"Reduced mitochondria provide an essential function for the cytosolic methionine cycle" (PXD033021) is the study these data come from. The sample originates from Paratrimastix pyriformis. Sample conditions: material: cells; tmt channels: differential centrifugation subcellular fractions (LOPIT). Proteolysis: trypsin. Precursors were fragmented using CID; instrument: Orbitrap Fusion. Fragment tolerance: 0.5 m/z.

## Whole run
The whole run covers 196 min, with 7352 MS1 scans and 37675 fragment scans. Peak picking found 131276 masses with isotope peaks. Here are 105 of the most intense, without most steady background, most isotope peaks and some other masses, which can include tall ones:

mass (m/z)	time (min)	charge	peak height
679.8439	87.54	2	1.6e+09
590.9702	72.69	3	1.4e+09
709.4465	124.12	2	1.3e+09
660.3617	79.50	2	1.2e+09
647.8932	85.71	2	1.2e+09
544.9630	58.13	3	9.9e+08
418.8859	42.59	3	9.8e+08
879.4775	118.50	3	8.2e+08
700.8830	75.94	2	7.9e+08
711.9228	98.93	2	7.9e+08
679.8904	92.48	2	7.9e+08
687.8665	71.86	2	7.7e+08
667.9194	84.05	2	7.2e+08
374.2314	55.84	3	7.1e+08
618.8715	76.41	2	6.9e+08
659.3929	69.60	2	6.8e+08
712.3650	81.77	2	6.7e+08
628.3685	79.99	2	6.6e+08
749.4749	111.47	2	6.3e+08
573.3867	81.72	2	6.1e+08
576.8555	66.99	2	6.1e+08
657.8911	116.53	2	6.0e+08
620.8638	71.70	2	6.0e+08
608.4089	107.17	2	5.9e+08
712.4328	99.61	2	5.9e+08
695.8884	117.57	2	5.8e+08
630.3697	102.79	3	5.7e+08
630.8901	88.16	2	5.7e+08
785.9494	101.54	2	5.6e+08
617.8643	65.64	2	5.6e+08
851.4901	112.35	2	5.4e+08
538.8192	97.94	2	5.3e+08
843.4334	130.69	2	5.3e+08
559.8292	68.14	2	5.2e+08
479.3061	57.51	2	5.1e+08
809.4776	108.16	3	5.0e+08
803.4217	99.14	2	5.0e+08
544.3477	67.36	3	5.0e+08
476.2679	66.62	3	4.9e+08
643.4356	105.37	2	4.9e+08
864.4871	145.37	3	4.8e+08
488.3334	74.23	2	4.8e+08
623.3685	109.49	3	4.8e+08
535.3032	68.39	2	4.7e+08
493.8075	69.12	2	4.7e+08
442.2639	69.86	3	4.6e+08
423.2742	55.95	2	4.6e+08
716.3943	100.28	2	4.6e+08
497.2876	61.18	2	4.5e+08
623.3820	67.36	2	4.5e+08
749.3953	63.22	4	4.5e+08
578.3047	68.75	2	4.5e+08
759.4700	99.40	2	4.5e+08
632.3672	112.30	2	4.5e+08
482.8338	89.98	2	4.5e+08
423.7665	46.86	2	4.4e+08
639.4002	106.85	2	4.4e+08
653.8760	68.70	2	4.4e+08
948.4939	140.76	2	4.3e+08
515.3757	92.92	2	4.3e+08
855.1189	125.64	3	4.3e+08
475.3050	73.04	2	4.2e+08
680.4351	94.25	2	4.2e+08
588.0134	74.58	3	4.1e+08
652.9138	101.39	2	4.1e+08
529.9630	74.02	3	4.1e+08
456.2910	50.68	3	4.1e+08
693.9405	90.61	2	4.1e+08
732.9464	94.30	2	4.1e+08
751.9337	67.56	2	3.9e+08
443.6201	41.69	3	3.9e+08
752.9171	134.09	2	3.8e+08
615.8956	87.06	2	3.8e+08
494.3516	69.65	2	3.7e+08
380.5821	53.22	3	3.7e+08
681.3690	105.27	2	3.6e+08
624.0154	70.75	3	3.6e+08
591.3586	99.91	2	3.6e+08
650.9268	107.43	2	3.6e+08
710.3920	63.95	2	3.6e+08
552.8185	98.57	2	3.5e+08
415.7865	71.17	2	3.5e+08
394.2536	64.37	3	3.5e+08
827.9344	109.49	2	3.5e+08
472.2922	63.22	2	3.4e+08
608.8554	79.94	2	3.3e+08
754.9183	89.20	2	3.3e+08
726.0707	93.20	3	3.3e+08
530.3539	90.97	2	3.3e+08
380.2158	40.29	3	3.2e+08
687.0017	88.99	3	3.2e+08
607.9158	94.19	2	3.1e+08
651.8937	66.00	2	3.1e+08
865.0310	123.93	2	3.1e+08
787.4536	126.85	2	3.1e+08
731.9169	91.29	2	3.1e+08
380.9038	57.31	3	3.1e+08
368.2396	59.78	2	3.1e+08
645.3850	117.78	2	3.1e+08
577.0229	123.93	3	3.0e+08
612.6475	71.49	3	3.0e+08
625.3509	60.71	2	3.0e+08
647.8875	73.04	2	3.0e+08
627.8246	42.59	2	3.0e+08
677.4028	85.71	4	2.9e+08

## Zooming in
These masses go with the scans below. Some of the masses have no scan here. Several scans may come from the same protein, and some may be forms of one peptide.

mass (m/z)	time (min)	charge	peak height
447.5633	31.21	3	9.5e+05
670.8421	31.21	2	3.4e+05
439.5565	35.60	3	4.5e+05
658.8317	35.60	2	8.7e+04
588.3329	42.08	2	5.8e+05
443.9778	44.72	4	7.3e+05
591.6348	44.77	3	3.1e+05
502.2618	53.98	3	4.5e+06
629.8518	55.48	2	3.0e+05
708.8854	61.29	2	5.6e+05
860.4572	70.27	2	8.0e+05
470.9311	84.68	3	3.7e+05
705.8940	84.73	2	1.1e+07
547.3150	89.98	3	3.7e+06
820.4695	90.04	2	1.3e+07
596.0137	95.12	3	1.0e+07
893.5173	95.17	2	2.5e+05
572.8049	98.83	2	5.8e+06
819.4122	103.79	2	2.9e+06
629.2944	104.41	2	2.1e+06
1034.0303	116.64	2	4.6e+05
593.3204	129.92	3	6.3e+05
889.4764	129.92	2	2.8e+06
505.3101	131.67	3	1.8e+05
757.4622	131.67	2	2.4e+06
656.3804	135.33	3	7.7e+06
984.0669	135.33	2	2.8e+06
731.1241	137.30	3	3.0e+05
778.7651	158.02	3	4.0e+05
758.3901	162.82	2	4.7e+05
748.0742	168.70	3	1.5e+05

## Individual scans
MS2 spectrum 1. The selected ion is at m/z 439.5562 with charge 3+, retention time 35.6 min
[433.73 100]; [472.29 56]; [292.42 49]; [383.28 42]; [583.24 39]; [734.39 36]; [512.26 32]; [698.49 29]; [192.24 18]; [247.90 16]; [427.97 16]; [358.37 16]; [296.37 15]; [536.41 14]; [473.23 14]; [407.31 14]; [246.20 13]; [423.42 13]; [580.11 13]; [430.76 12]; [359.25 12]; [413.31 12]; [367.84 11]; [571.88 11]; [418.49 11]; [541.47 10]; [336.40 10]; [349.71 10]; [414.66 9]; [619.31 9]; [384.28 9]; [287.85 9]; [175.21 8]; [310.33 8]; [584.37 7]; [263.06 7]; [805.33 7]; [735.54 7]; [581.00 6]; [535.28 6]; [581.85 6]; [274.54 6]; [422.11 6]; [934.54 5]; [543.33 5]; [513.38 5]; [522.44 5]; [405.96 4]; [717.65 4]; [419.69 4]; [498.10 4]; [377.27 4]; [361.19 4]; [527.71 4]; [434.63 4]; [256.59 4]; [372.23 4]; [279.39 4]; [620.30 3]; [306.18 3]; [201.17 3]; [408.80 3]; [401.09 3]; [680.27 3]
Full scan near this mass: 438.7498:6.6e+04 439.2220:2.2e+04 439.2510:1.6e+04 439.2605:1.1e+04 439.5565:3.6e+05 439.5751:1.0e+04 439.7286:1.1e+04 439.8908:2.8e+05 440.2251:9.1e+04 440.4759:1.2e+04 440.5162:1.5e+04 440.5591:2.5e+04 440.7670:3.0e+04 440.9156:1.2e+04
Potential peptides:
- [TMT6plex]-QNFDAEHAR: 99%
From: Uncharacterized protein (PAPYR_11871, A0ABQ8U8E3)
Peak identities: precursor-H2O 3+ at 433.73; b2 at 472.29; y5 2+ at 292.42; y3 at 383.28; y5 at 583.24; b4 at 734.39; y4 at 512.26; y6 at 698.49; y3 2+ at 192.24; b1 at 358.37; b7 2+ at 536.41; b2 isotope at 473.23; y2 at 246.20; y7 2+ at 423.42; b4 2+ at 367.84; b8 2+ at 571.88; y6 2+ at 349.71; b3 at 619.31; y3 isotope at 384.28; y1 at 175.21; y5 isotope at 584.37; b5 at 805.33; b4 isotope at 735.54; b6 at 934.54; y4 isotope at 513.38; y4 2+ at 256.59; b3 isotope at 620.30

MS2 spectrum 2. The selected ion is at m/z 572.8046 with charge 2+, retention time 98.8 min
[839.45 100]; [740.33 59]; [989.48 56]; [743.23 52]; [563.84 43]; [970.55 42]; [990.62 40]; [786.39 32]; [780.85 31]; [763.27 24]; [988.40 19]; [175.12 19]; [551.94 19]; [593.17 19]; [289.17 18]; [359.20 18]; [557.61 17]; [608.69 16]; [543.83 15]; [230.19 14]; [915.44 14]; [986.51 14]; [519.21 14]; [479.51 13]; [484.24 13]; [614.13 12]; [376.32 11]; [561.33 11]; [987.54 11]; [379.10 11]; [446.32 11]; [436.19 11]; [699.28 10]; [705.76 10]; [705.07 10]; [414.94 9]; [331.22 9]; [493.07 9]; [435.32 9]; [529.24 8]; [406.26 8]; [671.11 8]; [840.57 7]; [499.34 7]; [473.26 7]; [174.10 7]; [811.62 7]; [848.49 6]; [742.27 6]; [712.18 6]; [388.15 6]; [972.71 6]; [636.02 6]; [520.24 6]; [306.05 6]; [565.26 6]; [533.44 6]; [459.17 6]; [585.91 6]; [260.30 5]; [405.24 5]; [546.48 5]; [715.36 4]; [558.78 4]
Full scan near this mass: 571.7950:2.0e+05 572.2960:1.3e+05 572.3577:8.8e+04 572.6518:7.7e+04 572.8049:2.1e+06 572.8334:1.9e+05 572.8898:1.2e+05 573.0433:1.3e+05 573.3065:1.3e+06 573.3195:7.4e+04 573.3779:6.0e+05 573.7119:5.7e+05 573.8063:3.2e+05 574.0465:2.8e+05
Potential peptides:
- [TMT6plex]-ESFFVMR: 99%
From: Coatomer subunit beta' (PAPYR_10407, A0ABQ9YMM1)
Peak identities: b5 at 839.45; b4 at 740.33; precursor-H2O 2+ at 563.84; b6 at 970.55; y6 at 786.39; y1 at 175.12; b3 at 593.17; y2-NH3 at 289.17; b1 at 359.20; b2 at 446.32; y5 at 699.28; a1 at 331.22; b5 isotope at 840.57; y3-NH3 at 388.15; y2 at 306.05; a3 at 565.26; y3 at 405.24

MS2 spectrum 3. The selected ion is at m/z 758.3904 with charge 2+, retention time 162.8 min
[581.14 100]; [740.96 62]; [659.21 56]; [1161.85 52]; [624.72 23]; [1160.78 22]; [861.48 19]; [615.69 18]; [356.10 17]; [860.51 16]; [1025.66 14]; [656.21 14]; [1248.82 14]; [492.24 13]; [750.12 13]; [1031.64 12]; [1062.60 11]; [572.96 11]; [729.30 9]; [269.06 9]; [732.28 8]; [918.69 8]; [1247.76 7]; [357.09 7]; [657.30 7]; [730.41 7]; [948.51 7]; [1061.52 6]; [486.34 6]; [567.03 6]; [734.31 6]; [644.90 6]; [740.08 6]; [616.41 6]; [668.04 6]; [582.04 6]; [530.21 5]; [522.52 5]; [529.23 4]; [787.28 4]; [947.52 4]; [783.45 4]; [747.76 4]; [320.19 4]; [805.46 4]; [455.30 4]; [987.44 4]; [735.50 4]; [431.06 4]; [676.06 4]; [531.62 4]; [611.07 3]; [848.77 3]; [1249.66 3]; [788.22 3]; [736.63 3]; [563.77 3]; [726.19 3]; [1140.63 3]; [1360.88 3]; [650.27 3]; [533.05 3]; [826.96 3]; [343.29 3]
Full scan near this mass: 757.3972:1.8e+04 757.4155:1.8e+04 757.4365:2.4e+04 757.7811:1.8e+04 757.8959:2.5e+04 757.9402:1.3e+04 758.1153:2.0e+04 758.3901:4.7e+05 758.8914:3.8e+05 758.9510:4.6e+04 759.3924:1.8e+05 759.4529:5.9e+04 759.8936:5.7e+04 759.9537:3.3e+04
Potential peptides:
- [TMT6plex]-IWSLMSNVSSY: 99%
From: Coatomer subunit beta' (PAPYR_10407, A0ABQ9YMM1)
Peak identities: b8 at 1160.78; y3 at 356.10; b5 at 860.51; y6 at 656.21; b4 at 729.30; y2 at 269.06; b9 at 1247.76; y6 isotope at 657.30; b7 at 1061.52; b3 at 616.41; b2 at 529.23; y7 at 787.28; b6 at 947.52; y4 at 455.30; y9 at 987.44; b1 at 343.29

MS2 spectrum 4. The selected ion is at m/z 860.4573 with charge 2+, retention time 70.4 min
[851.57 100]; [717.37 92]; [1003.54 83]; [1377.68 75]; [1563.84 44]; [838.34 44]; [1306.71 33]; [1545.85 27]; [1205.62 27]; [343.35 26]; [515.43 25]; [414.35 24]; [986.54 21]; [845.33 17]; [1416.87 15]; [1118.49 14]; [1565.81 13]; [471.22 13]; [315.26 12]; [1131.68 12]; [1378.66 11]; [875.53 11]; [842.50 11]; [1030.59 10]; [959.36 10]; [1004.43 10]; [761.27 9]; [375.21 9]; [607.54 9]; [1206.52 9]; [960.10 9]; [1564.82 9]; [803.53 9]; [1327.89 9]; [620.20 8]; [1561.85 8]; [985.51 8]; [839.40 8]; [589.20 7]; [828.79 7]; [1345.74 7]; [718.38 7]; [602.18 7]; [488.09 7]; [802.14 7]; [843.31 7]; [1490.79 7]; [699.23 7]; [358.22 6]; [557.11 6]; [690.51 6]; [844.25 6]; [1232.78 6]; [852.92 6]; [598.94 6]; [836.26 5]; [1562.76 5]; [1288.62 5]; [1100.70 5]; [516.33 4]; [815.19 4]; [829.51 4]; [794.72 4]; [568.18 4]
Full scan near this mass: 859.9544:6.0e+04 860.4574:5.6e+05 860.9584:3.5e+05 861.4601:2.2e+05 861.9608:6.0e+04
Potential peptides:
- [TMT6plex]-IATSDQNATTLAER: 99%
From: E3 ubiquitin protein ligase (PAPYR_3545, A0ABQ8UPF6)
Peak identities: precursor-H2O 2+ at 851.57; b5 at 717.37; y9 at 1003.54; y13 at 1377.68; y12 at 1306.71; b13 at 1545.85; y11 at 1205.62; b1 at 343.35; b3 at 515.43; b2 at 414.35; y9-NH3 at 986.54; b12 at 1416.87; y10 at 1118.49; y4-NH3 at 471.22; a1 at 315.26; b9 at 1131.68; y13 isotope at 1378.66; y8 at 875.53; b8 at 1030.59; y9 isotope at 1004.43; y3 at 375.21; y11 isotope at 1206.52; y9-H2O at 985.51; b11 at 1345.74; b5 isotope at 718.38; y3-NH3 at 358.22; y6 at 690.51; b10 at 1232.78; y12-H2O at 1288.62; y10-H2O at 1100.70; b3 isotope at 516.33

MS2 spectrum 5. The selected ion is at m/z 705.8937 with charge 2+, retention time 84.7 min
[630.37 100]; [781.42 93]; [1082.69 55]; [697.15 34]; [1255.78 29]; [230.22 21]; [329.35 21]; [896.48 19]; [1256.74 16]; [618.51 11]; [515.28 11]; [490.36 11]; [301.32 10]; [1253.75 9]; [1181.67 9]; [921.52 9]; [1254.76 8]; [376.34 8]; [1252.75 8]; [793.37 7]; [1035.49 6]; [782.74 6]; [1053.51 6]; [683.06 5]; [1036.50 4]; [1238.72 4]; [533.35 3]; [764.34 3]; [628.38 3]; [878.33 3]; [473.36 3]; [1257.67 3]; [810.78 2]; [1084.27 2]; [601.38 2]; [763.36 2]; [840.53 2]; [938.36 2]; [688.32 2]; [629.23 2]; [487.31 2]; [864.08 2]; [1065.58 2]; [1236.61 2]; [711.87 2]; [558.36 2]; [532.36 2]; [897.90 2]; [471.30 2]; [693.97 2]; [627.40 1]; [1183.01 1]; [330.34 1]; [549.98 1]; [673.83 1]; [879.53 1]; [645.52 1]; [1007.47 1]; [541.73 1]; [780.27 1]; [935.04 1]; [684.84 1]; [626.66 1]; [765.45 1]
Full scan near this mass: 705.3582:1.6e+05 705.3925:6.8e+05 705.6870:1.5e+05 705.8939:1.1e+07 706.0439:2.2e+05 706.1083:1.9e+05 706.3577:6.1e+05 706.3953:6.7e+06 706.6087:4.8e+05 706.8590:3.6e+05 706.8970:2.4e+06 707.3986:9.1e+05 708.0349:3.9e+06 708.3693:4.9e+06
Potential peptides:
- [TMT6plex]-VWDYQNK[TMT6plex]: 99%
From: Coatomer subunit beta' (PAPYR_10407, A0ABQ9YMM1)
Peak identities: b3 at 630.37; y4 at 781.42; y6 at 1082.69; precursor-H2O 2+ at 697.15; b1 at 329.35; y5 at 896.48; y3 at 618.51; b2 at 515.28; y2 at 490.36; a1 at 301.32; b5 at 921.52; y1 at 376.34; b4 at 793.37; b6 at 1035.49; b6 isotope at 1036.50; y4-NH3 at 764.34; y2-NH3 at 473.36; y3-NH3 at 601.38; y4-NH3 isotope at 765.45

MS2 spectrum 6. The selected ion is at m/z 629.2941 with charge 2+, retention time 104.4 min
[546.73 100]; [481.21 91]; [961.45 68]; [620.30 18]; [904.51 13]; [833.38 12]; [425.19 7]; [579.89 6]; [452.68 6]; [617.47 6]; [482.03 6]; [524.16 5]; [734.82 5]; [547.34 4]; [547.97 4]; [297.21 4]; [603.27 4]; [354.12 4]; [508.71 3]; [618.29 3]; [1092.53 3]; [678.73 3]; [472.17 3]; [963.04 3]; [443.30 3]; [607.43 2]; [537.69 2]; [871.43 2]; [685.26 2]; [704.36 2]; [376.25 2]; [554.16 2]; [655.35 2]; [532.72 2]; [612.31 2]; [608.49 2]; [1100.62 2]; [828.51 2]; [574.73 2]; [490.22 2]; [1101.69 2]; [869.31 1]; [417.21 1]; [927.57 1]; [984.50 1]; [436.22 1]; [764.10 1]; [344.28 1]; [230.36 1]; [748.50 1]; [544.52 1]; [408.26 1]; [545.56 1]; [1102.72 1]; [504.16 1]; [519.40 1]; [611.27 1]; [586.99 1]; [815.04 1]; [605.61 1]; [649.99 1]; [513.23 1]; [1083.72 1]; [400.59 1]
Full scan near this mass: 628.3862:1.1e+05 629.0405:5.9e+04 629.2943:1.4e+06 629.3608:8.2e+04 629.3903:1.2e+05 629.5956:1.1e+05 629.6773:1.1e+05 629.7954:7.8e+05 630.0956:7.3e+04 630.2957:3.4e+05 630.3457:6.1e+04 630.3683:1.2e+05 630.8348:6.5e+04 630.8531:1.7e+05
Potential peptides:
- [TMT6plex]-NVC[Carbamidomethyl]TEAGMF: 99%
From: 26S proteasome regulatory subunit S10B B (PAPYR_4116, A0ABQ8UMN2)
Peak identities: b7 at 961.45; precursor-H2O 2+ at 620.30; b6 at 904.51; b5 at 833.38; y2 at 297.21; b3 at 603.27; y3 at 354.12; b8 at 1092.53; b2 at 443.30; b4 at 704.36; y5 at 554.16; y6 at 655.35

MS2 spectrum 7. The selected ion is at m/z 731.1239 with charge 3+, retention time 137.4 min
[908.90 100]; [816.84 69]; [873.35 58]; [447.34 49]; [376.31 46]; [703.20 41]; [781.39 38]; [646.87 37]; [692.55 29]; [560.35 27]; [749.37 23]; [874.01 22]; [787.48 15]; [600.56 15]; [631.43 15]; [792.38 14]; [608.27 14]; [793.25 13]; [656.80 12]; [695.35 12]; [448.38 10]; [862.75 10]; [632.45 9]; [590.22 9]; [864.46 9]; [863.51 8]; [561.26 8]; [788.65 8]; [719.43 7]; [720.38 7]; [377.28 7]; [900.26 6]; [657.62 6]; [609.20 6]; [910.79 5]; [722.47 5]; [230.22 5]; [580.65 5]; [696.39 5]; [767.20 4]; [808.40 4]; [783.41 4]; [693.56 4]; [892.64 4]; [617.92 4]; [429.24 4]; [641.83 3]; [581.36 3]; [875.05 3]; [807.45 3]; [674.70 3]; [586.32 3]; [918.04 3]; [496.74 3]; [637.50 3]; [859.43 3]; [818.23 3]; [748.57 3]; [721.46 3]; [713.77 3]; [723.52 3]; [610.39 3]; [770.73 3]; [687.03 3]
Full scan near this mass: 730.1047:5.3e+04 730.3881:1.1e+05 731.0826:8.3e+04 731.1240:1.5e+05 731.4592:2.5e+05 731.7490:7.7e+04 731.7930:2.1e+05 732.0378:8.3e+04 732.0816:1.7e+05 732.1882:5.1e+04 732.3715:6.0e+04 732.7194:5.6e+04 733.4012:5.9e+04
Potential peptides:
- [TMT6plex]-HILELGAGTGLLGVALAK[TMT6plex]: 99%
From: Uncharacterized protein (PAPYR_6964, A0ABQ8UGE9)
Peak identities: b17 2+ at 908.90; b15 2+ at 816.84; b16 2+ at 873.35; y2 at 447.34; y1 at 376.31; b12 2+ at 703.20; b14 2+ at 781.39; b11 2+ at 646.87; y3 at 560.35; y6 at 787.48; y4 at 631.43; y2 isotope at 448.38; b10 2+ at 590.22; y6 isotope at 788.65; y1 isotope at 377.28; b4 at 722.47; b6 at 892.64; b4 isotope at 723.52

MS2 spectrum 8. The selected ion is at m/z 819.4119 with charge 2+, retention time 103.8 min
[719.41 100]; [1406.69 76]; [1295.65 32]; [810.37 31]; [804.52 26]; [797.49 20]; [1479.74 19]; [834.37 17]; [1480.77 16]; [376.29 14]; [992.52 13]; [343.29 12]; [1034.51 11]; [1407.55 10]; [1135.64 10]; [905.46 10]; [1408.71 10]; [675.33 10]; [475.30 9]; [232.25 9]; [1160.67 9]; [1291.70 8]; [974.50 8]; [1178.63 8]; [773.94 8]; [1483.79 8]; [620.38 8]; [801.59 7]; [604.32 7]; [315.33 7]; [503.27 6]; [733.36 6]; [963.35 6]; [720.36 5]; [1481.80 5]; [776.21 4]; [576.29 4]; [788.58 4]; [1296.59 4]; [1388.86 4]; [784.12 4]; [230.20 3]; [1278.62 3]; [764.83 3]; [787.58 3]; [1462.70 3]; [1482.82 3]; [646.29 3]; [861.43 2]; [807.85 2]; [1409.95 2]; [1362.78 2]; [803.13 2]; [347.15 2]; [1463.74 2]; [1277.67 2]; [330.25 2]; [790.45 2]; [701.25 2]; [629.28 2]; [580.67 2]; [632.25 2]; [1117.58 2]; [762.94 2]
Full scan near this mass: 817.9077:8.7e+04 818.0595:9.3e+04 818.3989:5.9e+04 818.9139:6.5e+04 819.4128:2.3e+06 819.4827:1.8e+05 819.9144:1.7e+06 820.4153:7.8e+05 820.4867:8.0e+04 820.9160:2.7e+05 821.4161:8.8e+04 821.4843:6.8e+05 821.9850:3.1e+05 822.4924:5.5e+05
Potential peptides:
- [TMT6plex]-IC[Carbamidomethyl]TAETSWLDGR: 99%
From: Peptidyl-prolyl cis-trans isomerase (PAPYR_2271, A0ABQ8US09)
Peak identities: b10 at 1406.69; y11 at 1295.65; precursor-H2O 2+ at 810.37; b5 at 804.52; y7 at 834.37; b7 at 992.52; b1 at 343.29; y9 at 1034.51; b10 isotope at 1407.55; y10 at 1135.64; b6 at 905.46; b4 at 675.33; a2 at 475.30; y2 at 232.25; b8-H2O at 1160.67; b9 at 1291.70; b7-H2O at 974.50; b8 at 1178.63; b3 at 604.32; a1 at 315.33; b2 at 503.27; y6 at 733.36; y8 at 963.35; a3 at 576.29; y11 isotope at 1296.59; y11-NH3 at 1278.62; y5 at 646.29; y3 at 347.15; b11 at 1463.74; y11-H2O at 1277.67; y10-H2O at 1117.58

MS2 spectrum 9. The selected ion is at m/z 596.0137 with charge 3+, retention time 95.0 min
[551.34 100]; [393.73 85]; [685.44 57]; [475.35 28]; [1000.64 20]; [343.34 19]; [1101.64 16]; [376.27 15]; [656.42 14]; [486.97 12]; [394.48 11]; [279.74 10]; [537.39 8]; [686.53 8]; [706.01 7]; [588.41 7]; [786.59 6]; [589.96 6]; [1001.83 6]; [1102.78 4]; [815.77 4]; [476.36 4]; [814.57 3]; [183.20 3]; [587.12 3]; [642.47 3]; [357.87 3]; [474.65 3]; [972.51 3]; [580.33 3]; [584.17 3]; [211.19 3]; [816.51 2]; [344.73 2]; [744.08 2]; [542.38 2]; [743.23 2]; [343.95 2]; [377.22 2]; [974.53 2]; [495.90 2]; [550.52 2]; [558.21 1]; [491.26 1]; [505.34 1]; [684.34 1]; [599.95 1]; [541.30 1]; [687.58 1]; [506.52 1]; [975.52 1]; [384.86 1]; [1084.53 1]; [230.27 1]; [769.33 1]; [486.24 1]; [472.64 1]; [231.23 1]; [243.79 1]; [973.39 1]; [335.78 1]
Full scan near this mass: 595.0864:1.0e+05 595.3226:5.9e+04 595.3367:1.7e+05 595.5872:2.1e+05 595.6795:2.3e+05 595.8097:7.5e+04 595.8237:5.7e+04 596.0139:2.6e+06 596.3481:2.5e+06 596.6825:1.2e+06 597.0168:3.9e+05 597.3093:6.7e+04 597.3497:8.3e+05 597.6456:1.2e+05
Potential peptides:
- [TMT6plex]-RGDIDWEPIVK[TMT6plex]: 99%
From: 26S proteasome regulatory subunit S10B B (PAPYR_4116, A0ABQ8UMN2)
Peak identities: b7 2+ at 551.34; b5 2+ at 393.73; y4 at 685.44; y2 at 475.35; y6 at 1000.64; y4 2+ at 343.34; b7 at 1101.64; y1 at 376.27; b9 2+ at 656.42; b6 2+ at 486.97; b3 2+ at 279.74; y4 isotope at 686.53; b10 2+ at 706.01; y3 at 588.41; b5 at 786.59; y6 isotope at 1001.83; b7 isotope at 1102.78; y2 isotope at 476.36; y5 at 814.57; b6 at 972.51; y1 isotope at 377.22; b6 isotope at 973.39

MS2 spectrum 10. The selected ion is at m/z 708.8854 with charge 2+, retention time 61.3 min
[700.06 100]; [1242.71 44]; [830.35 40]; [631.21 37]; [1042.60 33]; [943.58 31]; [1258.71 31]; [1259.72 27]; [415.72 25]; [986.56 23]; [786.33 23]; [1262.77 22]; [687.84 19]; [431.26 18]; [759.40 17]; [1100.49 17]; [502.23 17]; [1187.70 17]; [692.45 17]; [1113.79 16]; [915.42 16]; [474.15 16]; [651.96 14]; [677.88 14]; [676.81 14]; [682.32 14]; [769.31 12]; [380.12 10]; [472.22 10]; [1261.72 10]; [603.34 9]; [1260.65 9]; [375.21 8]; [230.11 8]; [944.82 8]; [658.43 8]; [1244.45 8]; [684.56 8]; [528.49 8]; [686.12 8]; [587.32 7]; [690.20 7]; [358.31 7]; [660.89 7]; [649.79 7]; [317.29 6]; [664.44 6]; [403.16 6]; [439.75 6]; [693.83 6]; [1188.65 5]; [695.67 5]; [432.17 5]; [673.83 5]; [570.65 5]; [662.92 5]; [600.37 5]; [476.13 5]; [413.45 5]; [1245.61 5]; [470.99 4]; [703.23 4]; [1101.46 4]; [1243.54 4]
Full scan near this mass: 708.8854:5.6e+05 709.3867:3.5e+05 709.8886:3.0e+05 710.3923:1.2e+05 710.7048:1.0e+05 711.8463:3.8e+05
Potential peptides:
- [TMT6plex]-SNAEQALVAER: 99%
From: Uncharacterized protein (PAPYR_11871, A0ABQ8U8E3)
Peak identities: precursor-H2O 2+ at 700.06; b10 at 1242.71; b6 at 830.35; b4 at 631.21; b8 at 1042.60; b7 at 943.58; y9 at 986.56; y7 at 786.33; b2 at 431.26; b5 at 759.40; y10 at 1100.49; b3 at 502.23; b9 at 1113.79; y8 at 915.42; y4 at 474.15; y7-NH3 at 769.31; a4 at 603.34; y3 at 375.21; y6 at 658.43; y5 at 587.32; b1 at 317.29; a2 at 403.16; b2 isotope at 432.17; y10 isotope at 1101.46; b10 isotope at 1243.54

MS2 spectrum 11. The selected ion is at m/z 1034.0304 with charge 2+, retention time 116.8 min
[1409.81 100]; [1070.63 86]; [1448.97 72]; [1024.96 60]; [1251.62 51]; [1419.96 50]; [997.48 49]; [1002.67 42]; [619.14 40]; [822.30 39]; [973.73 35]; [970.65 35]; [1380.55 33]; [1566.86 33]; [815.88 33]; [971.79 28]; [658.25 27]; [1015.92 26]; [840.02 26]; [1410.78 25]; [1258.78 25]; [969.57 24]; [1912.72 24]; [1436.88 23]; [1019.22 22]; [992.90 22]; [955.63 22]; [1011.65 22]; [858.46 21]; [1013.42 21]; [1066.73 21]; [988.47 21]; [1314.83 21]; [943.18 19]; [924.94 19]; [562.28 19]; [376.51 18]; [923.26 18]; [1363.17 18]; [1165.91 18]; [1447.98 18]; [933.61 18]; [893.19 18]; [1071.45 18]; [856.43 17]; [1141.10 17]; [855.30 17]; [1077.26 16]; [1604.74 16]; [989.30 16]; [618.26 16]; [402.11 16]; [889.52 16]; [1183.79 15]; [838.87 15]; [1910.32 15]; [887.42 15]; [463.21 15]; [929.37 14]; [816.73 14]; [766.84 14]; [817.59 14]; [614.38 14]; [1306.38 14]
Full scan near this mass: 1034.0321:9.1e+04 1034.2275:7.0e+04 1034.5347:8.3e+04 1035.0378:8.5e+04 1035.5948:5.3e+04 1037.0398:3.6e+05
Potential peptides:
- [TMT6plex]-TAVWEGPC[Carbamidomethyl]LIYTNSAR: 90%
From: Coatomer subunit beta' (PAPYR_10407, A0ABQ9YMM1)
Peak identities: precursor-H2O 2+ at 1024.96; y11 at 1251.62; b7 at 970.65; y12 at 1380.55; y13 at 1566.86; b2 at 402.11

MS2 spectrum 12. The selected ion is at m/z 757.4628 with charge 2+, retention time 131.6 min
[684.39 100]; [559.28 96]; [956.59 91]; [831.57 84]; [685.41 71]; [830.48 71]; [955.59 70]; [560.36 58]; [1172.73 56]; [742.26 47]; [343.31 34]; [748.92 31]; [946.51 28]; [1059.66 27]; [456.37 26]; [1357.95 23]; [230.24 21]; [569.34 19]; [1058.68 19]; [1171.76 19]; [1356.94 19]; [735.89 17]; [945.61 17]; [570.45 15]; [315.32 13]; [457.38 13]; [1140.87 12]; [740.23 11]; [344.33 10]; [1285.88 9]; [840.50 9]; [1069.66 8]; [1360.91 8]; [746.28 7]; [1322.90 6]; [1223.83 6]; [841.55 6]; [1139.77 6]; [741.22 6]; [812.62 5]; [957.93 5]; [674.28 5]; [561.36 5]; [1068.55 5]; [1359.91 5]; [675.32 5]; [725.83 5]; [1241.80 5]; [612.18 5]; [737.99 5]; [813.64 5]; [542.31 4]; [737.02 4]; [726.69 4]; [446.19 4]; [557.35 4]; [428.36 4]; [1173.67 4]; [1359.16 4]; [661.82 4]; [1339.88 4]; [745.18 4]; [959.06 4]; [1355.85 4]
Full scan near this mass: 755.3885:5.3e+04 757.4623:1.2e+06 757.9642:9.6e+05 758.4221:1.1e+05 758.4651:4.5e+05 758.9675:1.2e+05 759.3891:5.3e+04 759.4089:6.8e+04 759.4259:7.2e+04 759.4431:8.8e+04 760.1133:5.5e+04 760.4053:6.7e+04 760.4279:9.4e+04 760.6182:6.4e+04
Potential peptides:
- [TMT6plex]-ILLDGVDIATVR: 99%
From: Multidrug resistance-associated protein (PAPYR_10083, A0ABQ8U8I9)
Peak identities: b4 at 684.39; y5 at 559.28; y8 at 830.48; b7 at 955.59; b1 at 343.31; b2 at 456.37; b3 at 569.34; y10 at 1058.68; y11 at 1171.76; y9 at 945.61; a1 at 315.32; b6 at 840.50; b6 isotope at 841.55; b9 at 1139.77; y6 at 674.28; b8 at 1068.55; y5-NH3 at 542.31; y4 at 446.19; b11 at 1339.88

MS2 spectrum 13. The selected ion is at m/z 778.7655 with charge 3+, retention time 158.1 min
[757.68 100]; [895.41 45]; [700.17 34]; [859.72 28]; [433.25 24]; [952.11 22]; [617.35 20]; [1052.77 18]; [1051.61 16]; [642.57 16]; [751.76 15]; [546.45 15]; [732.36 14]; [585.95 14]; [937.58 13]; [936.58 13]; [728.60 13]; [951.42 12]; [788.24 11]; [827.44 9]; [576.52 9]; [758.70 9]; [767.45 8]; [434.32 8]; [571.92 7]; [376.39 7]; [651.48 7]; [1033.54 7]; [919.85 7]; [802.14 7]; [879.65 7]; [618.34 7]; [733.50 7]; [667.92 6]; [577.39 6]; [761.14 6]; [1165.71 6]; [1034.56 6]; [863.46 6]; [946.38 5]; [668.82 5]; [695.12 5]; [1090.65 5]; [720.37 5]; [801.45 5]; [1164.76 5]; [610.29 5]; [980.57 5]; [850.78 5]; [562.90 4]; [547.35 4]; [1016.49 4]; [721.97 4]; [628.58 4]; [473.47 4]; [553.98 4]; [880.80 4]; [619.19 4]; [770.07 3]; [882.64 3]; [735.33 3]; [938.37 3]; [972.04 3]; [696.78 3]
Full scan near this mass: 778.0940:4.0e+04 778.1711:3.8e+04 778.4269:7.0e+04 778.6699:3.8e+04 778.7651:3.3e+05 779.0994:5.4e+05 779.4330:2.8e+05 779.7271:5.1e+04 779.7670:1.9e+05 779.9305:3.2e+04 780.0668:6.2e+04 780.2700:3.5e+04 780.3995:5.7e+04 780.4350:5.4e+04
Potential peptides:
- [TMT6plex]-TLM[Oxidation]ELLSHLDGFDALGK[TMT6plex]: 99%
From: 26S proteasome regulatory subunit S10B B (PAPYR_4116, A0ABQ8UMN2)
Peak identities: b14 2+ at 895.41; b10 2+ at 700.17; b13 2+ at 859.72; y2 at 433.25; y4 at 617.35; y8 at 1051.61; b9 2+ or y10-H2O 2+ at 642.57; y12 2+ at 751.76; y3 at 546.45; y5 at 732.36; b8 2+ at 585.95; y7 at 936.58; b11 2+ at 728.60; b15 2+ at 951.42; y2 isotope at 434.32; y1 at 376.39; y10 2+ at 651.48; b7 at 1033.54; b12 2+ at 802.14; y6 at 879.65; y4 isotope at 618.34; y5 isotope at 733.50; b7 isotope at 1034.56; b4 at 720.37; y9 at 1164.76; y3 isotope at 547.35; y6 isotope at 880.80

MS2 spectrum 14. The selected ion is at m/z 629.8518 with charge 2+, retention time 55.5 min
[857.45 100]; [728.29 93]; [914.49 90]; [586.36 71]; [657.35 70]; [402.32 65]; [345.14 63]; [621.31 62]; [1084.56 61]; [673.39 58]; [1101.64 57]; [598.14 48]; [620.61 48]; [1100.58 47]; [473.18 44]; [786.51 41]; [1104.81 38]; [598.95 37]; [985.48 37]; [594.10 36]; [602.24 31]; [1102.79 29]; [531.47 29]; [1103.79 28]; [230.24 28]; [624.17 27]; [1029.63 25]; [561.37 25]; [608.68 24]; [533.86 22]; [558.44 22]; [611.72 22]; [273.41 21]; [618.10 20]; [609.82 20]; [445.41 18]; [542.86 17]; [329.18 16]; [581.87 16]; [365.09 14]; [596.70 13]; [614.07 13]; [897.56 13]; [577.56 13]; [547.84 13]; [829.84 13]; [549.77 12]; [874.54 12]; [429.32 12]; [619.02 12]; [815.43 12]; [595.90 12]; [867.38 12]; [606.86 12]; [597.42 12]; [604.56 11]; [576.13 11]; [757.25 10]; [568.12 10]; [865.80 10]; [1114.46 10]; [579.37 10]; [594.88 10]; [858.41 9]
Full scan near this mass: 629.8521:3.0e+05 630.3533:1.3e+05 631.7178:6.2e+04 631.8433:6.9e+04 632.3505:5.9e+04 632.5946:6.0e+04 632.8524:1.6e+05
Potential peptides:
- [TMT6plex]-DQLAAEQVR: 99%
From: Uncharacterized protein (PAPYR_11871, A0ABQ8U8E3)
Peak identities: b6 at 857.45; b5 at 728.29; y8 at 914.49; b3 at 586.36; b4 at 657.35; y3 at 402.32; b1 at 345.14; precursor-H2O 2+ at 621.31; b8 at 1084.56; y6 at 673.39; b2 at 473.18; y7 at 786.51; b7 at 985.48; y5 at 602.24; b6 isotope at 858.41

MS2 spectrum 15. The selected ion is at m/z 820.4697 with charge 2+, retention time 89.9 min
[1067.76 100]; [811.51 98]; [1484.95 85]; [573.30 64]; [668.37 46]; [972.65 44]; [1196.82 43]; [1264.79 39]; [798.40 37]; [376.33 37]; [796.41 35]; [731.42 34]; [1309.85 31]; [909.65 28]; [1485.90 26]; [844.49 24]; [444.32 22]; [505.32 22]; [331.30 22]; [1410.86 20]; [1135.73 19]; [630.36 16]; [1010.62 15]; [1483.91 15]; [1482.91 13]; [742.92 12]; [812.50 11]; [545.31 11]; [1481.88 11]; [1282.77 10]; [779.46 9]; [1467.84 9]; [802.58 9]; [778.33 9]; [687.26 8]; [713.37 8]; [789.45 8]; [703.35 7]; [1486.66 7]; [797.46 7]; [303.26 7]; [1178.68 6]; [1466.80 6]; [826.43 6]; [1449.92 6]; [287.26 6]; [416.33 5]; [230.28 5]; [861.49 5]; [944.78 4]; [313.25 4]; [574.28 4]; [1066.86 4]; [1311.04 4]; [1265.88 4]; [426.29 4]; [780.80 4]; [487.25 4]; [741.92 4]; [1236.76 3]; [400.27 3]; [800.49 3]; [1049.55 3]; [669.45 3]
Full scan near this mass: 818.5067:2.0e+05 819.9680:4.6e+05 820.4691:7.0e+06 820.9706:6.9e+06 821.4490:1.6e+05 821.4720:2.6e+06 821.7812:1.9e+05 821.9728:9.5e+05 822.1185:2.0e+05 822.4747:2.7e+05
Potential peptides:
- [TMT6plex]-TLEGTLQYEK[TMT6plex]: 99%
From: 26S proteasome regulatory subunit S10B B (PAPYR_4116, A0ABQ8UMN2)
Peak identities: y7 at 1067.76; precursor-H2O 2+ at 811.51; b3 at 573.30; y3 at 668.37; b7 at 972.65; y8 at 1196.82; b9 at 1264.79; y1 at 376.33; y4 at 796.41; b5 at 731.42; y9 at 1309.85; y5 at 909.65; b6 at 844.49; b2 at 444.32; y2 at 505.32; b1 at 331.30; b8 at 1135.73; b4 at 630.36; y6 at 1010.62; a3 at 545.31; y4-NH3 at 779.46; b5-H2O at 713.37; y4 isotope at 797.46; a1 at 303.26; y8-H2O at 1178.68; b6-H2O at 826.43; a2 at 416.33; b3 isotope at 574.28; y9 isotope at 1311.04; b9 isotope at 1265.88; b2-H2O at 426.29; y2-H2O at 487.25; a9 at 1236.76; y7-H2O at 1049.55; y3 isotope at 669.45

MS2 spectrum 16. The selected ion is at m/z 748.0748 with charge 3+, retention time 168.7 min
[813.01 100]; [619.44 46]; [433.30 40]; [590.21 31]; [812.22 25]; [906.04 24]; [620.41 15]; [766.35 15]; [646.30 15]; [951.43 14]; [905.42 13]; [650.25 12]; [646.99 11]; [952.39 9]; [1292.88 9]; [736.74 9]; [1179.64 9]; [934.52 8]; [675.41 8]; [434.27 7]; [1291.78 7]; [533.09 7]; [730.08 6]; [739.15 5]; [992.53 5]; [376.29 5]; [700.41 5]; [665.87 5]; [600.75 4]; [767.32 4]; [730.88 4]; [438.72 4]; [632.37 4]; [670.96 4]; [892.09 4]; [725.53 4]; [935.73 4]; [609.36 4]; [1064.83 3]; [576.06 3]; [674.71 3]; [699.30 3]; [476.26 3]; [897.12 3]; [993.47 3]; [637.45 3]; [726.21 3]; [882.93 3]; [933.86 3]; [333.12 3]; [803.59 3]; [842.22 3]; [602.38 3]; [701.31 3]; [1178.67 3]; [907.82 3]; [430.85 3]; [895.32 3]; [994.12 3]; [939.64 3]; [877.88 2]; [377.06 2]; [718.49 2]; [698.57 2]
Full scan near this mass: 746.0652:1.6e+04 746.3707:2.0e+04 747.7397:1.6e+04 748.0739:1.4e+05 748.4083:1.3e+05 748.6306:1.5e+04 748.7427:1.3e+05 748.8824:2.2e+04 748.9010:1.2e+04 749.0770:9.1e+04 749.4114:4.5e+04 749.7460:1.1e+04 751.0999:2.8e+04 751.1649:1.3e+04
Potential peptides:
- [TMT6plex]-SYGLVDQWIGQFWGK[TMT6plex]: 99%
From: Multidrug resistance-associated protein (PAPYR_10083, A0ABQ8U8I9)
Peak identities: y3 at 619.44; y2 at 433.30; b8 2+ at 590.21; b12 2+ at 812.22; y3 isotope at 620.41; y4 at 766.35; b9 2+ at 646.30; y6 at 951.43; b13 2+ at 905.42; b4 at 650.25; y6 isotope at 952.39; y2 isotope at 434.27; b9 at 1291.78; y7 2+ at 533.09; b7 at 992.53; y1 at 376.29; y4 isotope at 767.32; b4-H2O at 632.37; b7 isotope at 993.47; y3-NH3 at 602.38; b8 at 1178.67

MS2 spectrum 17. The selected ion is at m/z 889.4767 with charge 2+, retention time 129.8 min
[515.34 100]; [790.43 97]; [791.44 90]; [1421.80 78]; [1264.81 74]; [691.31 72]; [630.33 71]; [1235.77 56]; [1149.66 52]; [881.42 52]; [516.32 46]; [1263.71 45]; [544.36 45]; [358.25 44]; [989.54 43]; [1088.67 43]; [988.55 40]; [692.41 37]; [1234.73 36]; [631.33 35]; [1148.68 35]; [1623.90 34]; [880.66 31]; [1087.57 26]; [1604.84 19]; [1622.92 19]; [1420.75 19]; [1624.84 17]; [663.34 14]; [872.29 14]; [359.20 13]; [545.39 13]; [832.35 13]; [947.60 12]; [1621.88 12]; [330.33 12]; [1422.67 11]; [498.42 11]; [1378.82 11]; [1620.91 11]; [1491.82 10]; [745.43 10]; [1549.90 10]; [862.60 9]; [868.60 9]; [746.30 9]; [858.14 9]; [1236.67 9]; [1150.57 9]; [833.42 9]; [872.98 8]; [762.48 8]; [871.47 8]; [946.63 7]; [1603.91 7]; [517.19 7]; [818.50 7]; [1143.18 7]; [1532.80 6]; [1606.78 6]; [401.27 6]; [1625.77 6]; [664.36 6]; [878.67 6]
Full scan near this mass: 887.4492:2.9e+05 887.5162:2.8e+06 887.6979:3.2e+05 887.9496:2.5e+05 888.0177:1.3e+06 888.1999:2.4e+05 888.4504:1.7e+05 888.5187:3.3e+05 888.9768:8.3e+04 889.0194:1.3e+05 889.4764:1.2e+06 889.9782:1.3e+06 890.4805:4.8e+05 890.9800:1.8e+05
Potential peptides:
- [TMT6plex]-QWFVVGSDDNILR: 99%
From: Coatomer subunit beta' (PAPYR_10407, A0ABQ9YMM1)
Peak identities: y4 at 515.34; b4 at 790.43; b3 at 691.31; y5 at 630.33; b9 at 1263.71; b2 at 544.36; b1 at 358.25; y9 at 988.55; b3 isotope at 692.41; y11 at 1234.73; y5 isotope at 631.33; b8 at 1148.68; precursor-H2O 2+ at 880.66; y10 at 1087.57; y12 at 1420.75; a3 at 663.34; b1 isotope at 359.20; b2 isotope at 545.39; y7 at 832.35; a1 at 330.33; y4-NH3 at 498.42; y6 at 745.43; y7 isotope at 833.42; a4 at 762.48; b6 at 946.63; b12 at 1603.91; y3 at 401.27

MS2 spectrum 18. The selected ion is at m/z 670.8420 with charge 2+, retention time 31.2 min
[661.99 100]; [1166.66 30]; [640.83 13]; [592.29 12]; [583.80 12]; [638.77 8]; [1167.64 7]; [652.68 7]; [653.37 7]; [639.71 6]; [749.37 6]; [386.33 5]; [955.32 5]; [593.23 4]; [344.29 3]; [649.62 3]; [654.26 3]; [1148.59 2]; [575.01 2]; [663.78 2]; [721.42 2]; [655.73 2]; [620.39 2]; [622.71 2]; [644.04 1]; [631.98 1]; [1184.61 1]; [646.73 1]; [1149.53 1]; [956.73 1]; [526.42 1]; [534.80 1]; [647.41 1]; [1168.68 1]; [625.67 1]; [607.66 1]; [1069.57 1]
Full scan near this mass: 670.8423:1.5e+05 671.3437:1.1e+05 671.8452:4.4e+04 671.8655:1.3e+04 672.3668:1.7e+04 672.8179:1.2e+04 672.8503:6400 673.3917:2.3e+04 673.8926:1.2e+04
Potential peptides:
- [TMT6plex]-RFSEGSSADR: 99%
From: 26S proteasome regulatory subunit S10B B (PAPYR_4116, A0ABQ8UMN2)
Peak identities: precursor-H2O 2+ at 661.99; b9 at 1166.66; y6 at 592.29; b9 2+ at 583.80; b9 isotope at 1167.64; b4 at 749.37; b1 at 386.33; y9 at 955.32; y6 isotope at 593.23; y3-NH3 at 344.29; b9-H2O at 1148.59

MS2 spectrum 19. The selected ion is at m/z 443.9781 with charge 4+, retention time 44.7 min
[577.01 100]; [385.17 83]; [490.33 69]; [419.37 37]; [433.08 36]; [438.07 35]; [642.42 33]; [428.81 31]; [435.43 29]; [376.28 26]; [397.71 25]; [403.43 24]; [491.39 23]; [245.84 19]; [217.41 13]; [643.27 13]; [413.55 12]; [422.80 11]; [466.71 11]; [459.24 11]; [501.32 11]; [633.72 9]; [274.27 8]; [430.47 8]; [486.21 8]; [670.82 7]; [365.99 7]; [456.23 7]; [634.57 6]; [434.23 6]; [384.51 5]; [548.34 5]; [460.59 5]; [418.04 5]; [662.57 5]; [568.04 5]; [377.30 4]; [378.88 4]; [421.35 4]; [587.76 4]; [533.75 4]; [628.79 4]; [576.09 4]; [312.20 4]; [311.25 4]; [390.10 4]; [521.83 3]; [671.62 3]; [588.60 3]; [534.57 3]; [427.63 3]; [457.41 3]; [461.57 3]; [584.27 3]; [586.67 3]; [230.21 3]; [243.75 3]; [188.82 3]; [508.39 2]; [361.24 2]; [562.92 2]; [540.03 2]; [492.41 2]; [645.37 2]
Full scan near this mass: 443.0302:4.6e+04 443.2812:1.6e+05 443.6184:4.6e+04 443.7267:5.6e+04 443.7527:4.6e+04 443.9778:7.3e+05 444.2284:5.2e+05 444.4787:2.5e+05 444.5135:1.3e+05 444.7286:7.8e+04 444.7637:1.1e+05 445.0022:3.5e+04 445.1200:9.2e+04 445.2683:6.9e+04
Potential peptides:
- [TMT6plex]-GGDFTHHNGMGGK[TMT6plex]: 99%
From: Peptidyl-prolyl cis-trans isomerase (PAPYR_2271, A0ABQ8US09)
Peak identities: b9 2+ at 577.01; b9 3+ at 385.17; y3 at 490.33; y2 at 433.08; b10 2+ at 642.42; b10 3+ at 428.81; y1 at 376.28; y3 2+ at 245.84; y2 2+ at 217.41; b6 2+ at 422.80; b12 3+ at 466.71; b3 at 459.24; y2 isotope at 434.23; y1 isotope at 377.30

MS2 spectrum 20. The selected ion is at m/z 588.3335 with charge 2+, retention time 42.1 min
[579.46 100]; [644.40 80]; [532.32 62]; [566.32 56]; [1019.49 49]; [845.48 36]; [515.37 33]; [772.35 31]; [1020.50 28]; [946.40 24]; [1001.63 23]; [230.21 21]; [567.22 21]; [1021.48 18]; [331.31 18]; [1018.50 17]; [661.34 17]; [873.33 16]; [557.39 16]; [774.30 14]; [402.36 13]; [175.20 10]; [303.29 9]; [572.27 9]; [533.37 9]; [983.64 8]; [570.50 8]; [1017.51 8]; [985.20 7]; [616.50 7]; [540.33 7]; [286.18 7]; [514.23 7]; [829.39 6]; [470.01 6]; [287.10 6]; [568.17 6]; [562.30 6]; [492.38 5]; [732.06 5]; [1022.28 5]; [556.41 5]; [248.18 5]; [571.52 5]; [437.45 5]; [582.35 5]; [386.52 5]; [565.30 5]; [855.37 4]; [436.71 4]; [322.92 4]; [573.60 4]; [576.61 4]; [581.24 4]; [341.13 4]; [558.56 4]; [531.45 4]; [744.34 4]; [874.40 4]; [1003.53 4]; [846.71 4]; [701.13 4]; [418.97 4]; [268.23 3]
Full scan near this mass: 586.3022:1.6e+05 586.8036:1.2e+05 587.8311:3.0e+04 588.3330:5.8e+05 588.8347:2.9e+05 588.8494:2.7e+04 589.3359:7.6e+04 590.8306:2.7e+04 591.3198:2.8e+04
Potential peptides:
- [TMT6plex]-TALEQTQR: 99%
From: E3 ubiquitin protein ligase (PAPYR_3545, A0ABQ8UPF6)
Peak identities: precursor-H2O 2+ at 579.46; b4 at 644.40; y4 at 532.32; y7 at 845.48; b3 at 515.37; b5 at 772.35; b7 at 1001.63; b1 at 331.31; y5 at 661.34; b6 at 873.33; y6 at 774.30; b2 at 402.36; y1 at 175.20; y2 or a1 at 303.29; y4 isotope at 533.37; b7-H2O at 983.64; y2-NH3 at 286.18; y4-H2O at 514.23; b6-H2O at 855.37; b6 isotope at 874.40

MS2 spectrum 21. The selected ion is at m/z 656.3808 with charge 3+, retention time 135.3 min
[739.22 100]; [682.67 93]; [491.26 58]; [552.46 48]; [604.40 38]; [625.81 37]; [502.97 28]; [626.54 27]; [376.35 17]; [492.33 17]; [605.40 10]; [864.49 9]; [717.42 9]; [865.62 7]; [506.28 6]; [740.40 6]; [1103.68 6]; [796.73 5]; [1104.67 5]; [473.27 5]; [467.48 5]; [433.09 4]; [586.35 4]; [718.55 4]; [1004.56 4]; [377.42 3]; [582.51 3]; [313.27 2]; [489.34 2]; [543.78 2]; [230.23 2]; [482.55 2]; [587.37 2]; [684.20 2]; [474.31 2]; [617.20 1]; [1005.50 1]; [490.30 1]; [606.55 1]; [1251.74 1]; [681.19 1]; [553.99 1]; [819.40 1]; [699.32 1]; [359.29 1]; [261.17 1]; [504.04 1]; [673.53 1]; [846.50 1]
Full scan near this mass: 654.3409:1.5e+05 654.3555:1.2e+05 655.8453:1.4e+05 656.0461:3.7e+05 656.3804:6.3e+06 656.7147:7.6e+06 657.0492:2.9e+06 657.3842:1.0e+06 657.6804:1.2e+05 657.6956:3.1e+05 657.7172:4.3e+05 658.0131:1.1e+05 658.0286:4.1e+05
Potential peptides:
- [TMT6plex]-YLPSENAVFLIDK[TMT6plex]: 99%
From: Coatomer subunit beta' (PAPYR_10407, A0ABQ9YMM1)
Peak identities: b11 2+ at 739.22; b10 2+ or y10 2+ at 682.67; y2 at 491.26; b8 2+ at 552.46; y3 at 604.40; b9 2+ at 625.81; b7 2+ at 502.97; y1 at 376.35; y2 isotope at 492.33; y3 isotope at 605.40; y5 at 864.49; y4 at 717.42; b2 at 506.28; b8 at 1103.68; b12 2+ at 796.73; b8 isotope at 1104.67; b6 2+ at 467.48; y4 isotope at 718.55; b7 at 1004.56; y1 isotope at 377.42; b7 isotope at 1005.50; b5 at 819.40

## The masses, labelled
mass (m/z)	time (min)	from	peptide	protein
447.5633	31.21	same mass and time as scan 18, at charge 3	[TMT6plex]-RFSEGSSADR	26S proteasome regulatory subunit S10B B (A0ABQ8UMN2)
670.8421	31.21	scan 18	[TMT6plex]-RFSEGSSADR	26S proteasome regulatory subunit S10B B (A0ABQ8UMN2)
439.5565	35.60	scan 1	[TMT6plex]-QNFDAEHAR	Uncharacterized protein (A0ABQ8U8E3)
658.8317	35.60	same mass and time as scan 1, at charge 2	[TMT6plex]-QNFDAEHAR	Uncharacterized protein (A0ABQ8U8E3)
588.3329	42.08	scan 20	[TMT6plex]-TALEQTQR	E3 ubiquitin protein ligase (A0ABQ8UPF6)
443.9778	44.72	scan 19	[TMT6plex]-GGDFTHHNGMGGK[TMT6plex]	Peptidyl-prolyl cis-trans isomerase (A0ABQ8US09)
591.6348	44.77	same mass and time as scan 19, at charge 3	[TMT6plex]-GGDFTHHNGMGGK[TMT6plex]	Peptidyl-prolyl cis-trans isomerase (A0ABQ8US09)
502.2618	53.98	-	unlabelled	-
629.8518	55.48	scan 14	[TMT6plex]-DQLAAEQVR	Uncharacterized protein (A0ABQ8U8E3)
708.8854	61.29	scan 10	[TMT6plex]-SNAEQALVAER	Uncharacterized protein (A0ABQ8U8E3)
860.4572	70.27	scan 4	[TMT6plex]-IATSDQNATTLAER	E3 ubiquitin protein ligase (A0ABQ8UPF6)
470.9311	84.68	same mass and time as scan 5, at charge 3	[TMT6plex]-VWDYQNK[TMT6plex]	Coatomer subunit beta' (A0ABQ9YMM1)
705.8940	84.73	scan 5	[TMT6plex]-VWDYQNK[TMT6plex]	Coatomer subunit beta' (A0ABQ9YMM1)
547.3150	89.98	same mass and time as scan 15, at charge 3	[TMT6plex]-TLEGTLQYEK[TMT6plex]	26S proteasome regulatory subunit S10B B (A0ABQ8UMN2)
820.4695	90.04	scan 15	[TMT6plex]-TLEGTLQYEK[TMT6plex]	26S proteasome regulatory subunit S10B B (A0ABQ8UMN2)
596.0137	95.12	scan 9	[TMT6plex]-RGDIDWEPIVK[TMT6plex]	26S proteasome regulatory subunit S10B B (A0ABQ8UMN2)
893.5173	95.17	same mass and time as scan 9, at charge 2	[TMT6plex]-RGDIDWEPIVK[TMT6plex]	26S proteasome regulatory subunit S10B B (A0ABQ8UMN2)
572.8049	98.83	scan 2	[TMT6plex]-ESFFVMR	Coatomer subunit beta' (A0ABQ9YMM1)
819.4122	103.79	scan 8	[TMT6plex]-IC[Carbamidomethyl]TAETSWLDGR	Peptidyl-prolyl cis-trans isomerase (A0ABQ8US09)
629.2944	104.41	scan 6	[TMT6plex]-NVC[Carbamidomethyl]TEAGMF	26S proteasome regulatory subunit S10B B (A0ABQ8UMN2)
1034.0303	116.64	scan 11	[TMT6plex]-TAVWEGPC[Carbamidomethyl]LIYTNSAR	Coatomer subunit beta' (A0ABQ9YMM1)
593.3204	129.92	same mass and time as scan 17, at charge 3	[TMT6plex]-QWFVVGSDDNILR	Coatomer subunit beta' (A0ABQ9YMM1)
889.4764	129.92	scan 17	[TMT6plex]-QWFVVGSDDNILR	Coatomer subunit beta' (A0ABQ9YMM1)
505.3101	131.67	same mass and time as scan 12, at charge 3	[TMT6plex]-ILLDGVDIATVR	Multidrug resistance-associated protein (A0ABQ8U8I9)
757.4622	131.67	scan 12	[TMT6plex]-ILLDGVDIATVR	Multidrug resistance-associated protein (A0ABQ8U8I9)
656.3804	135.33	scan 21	[TMT6plex]-YLPSENAVFLIDK[TMT6plex]	Coatomer subunit beta' (A0ABQ9YMM1)
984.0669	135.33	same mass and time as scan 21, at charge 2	[TMT6plex]-YLPSENAVFLIDK[TMT6plex]	Coatomer subunit beta' (A0ABQ9YMM1)
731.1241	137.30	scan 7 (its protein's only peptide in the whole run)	[TMT6plex]-HILELGAGTGLLGVALAK[TMT6plex]	Uncharacterized protein (A0ABQ8UGE9) (rests on one peptide)
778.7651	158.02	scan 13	[TMT6plex]-TLM[Oxidation]ELLSHLDGFDALGK[TMT6plex]	26S proteasome regulatory subunit S10B B (A0ABQ8UMN2)
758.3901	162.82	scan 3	[TMT6plex]-IWSLMSNVSSY	Coatomer subunit beta' (A0ABQ9YMM1)
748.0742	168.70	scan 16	[TMT6plex]-SYGLVDQWIGQFWGK[TMT6plex]	Multidrug resistance-associated protein (A0ABQ8U8I9)

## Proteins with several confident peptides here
- Scans 1, 10 and 14: 3 peptides of Uncharacterized protein (PAPYR_11871, A0ABQ8U8E3). These scans cover residues 433-441, 453-461 and 832-842 of its 1566 residues.
- Scans 2, 3, 5, 11, 17 and 21: 6 peptides of Coatomer subunit beta' (PAPYR_10407, A0ABQ9YMM1). These scans cover residues 22-34, 121-131, 165-171, 525-531, 709-724 and 747-759 of its 837 residues.
- Scans 4 and 20: 2 peptides of E3 ubiquitin protein ligase (PAPYR_3545, A0ABQ8UPF6). These scans cover residues 234-241 and 835-848 of its 961 residues.
- Scans 6, 9, 13, 15 and 18: 5 peptides of 26S proteasome regulatory subunit S10B B (PAPYR_4116, A0ABQ8UMN2). These scans cover residues 242-251, 256-272, 323-333, 345-353 and 379-388 of its 389 residues.
- Scans 8 and 19: 2 peptides of Peptidyl-prolyl cis-trans isomerase (PAPYR_2271, A0ABQ8US09). These scans cover residues 109-121 and 159-170 of its 233 residues.
- Scans 12 and 16: 2 peptides of Multidrug resistance-associated protein (PAPYR_10083, A0ABQ8U8I9). These scans cover residues 156-170 and 344-355 of its 530 residues.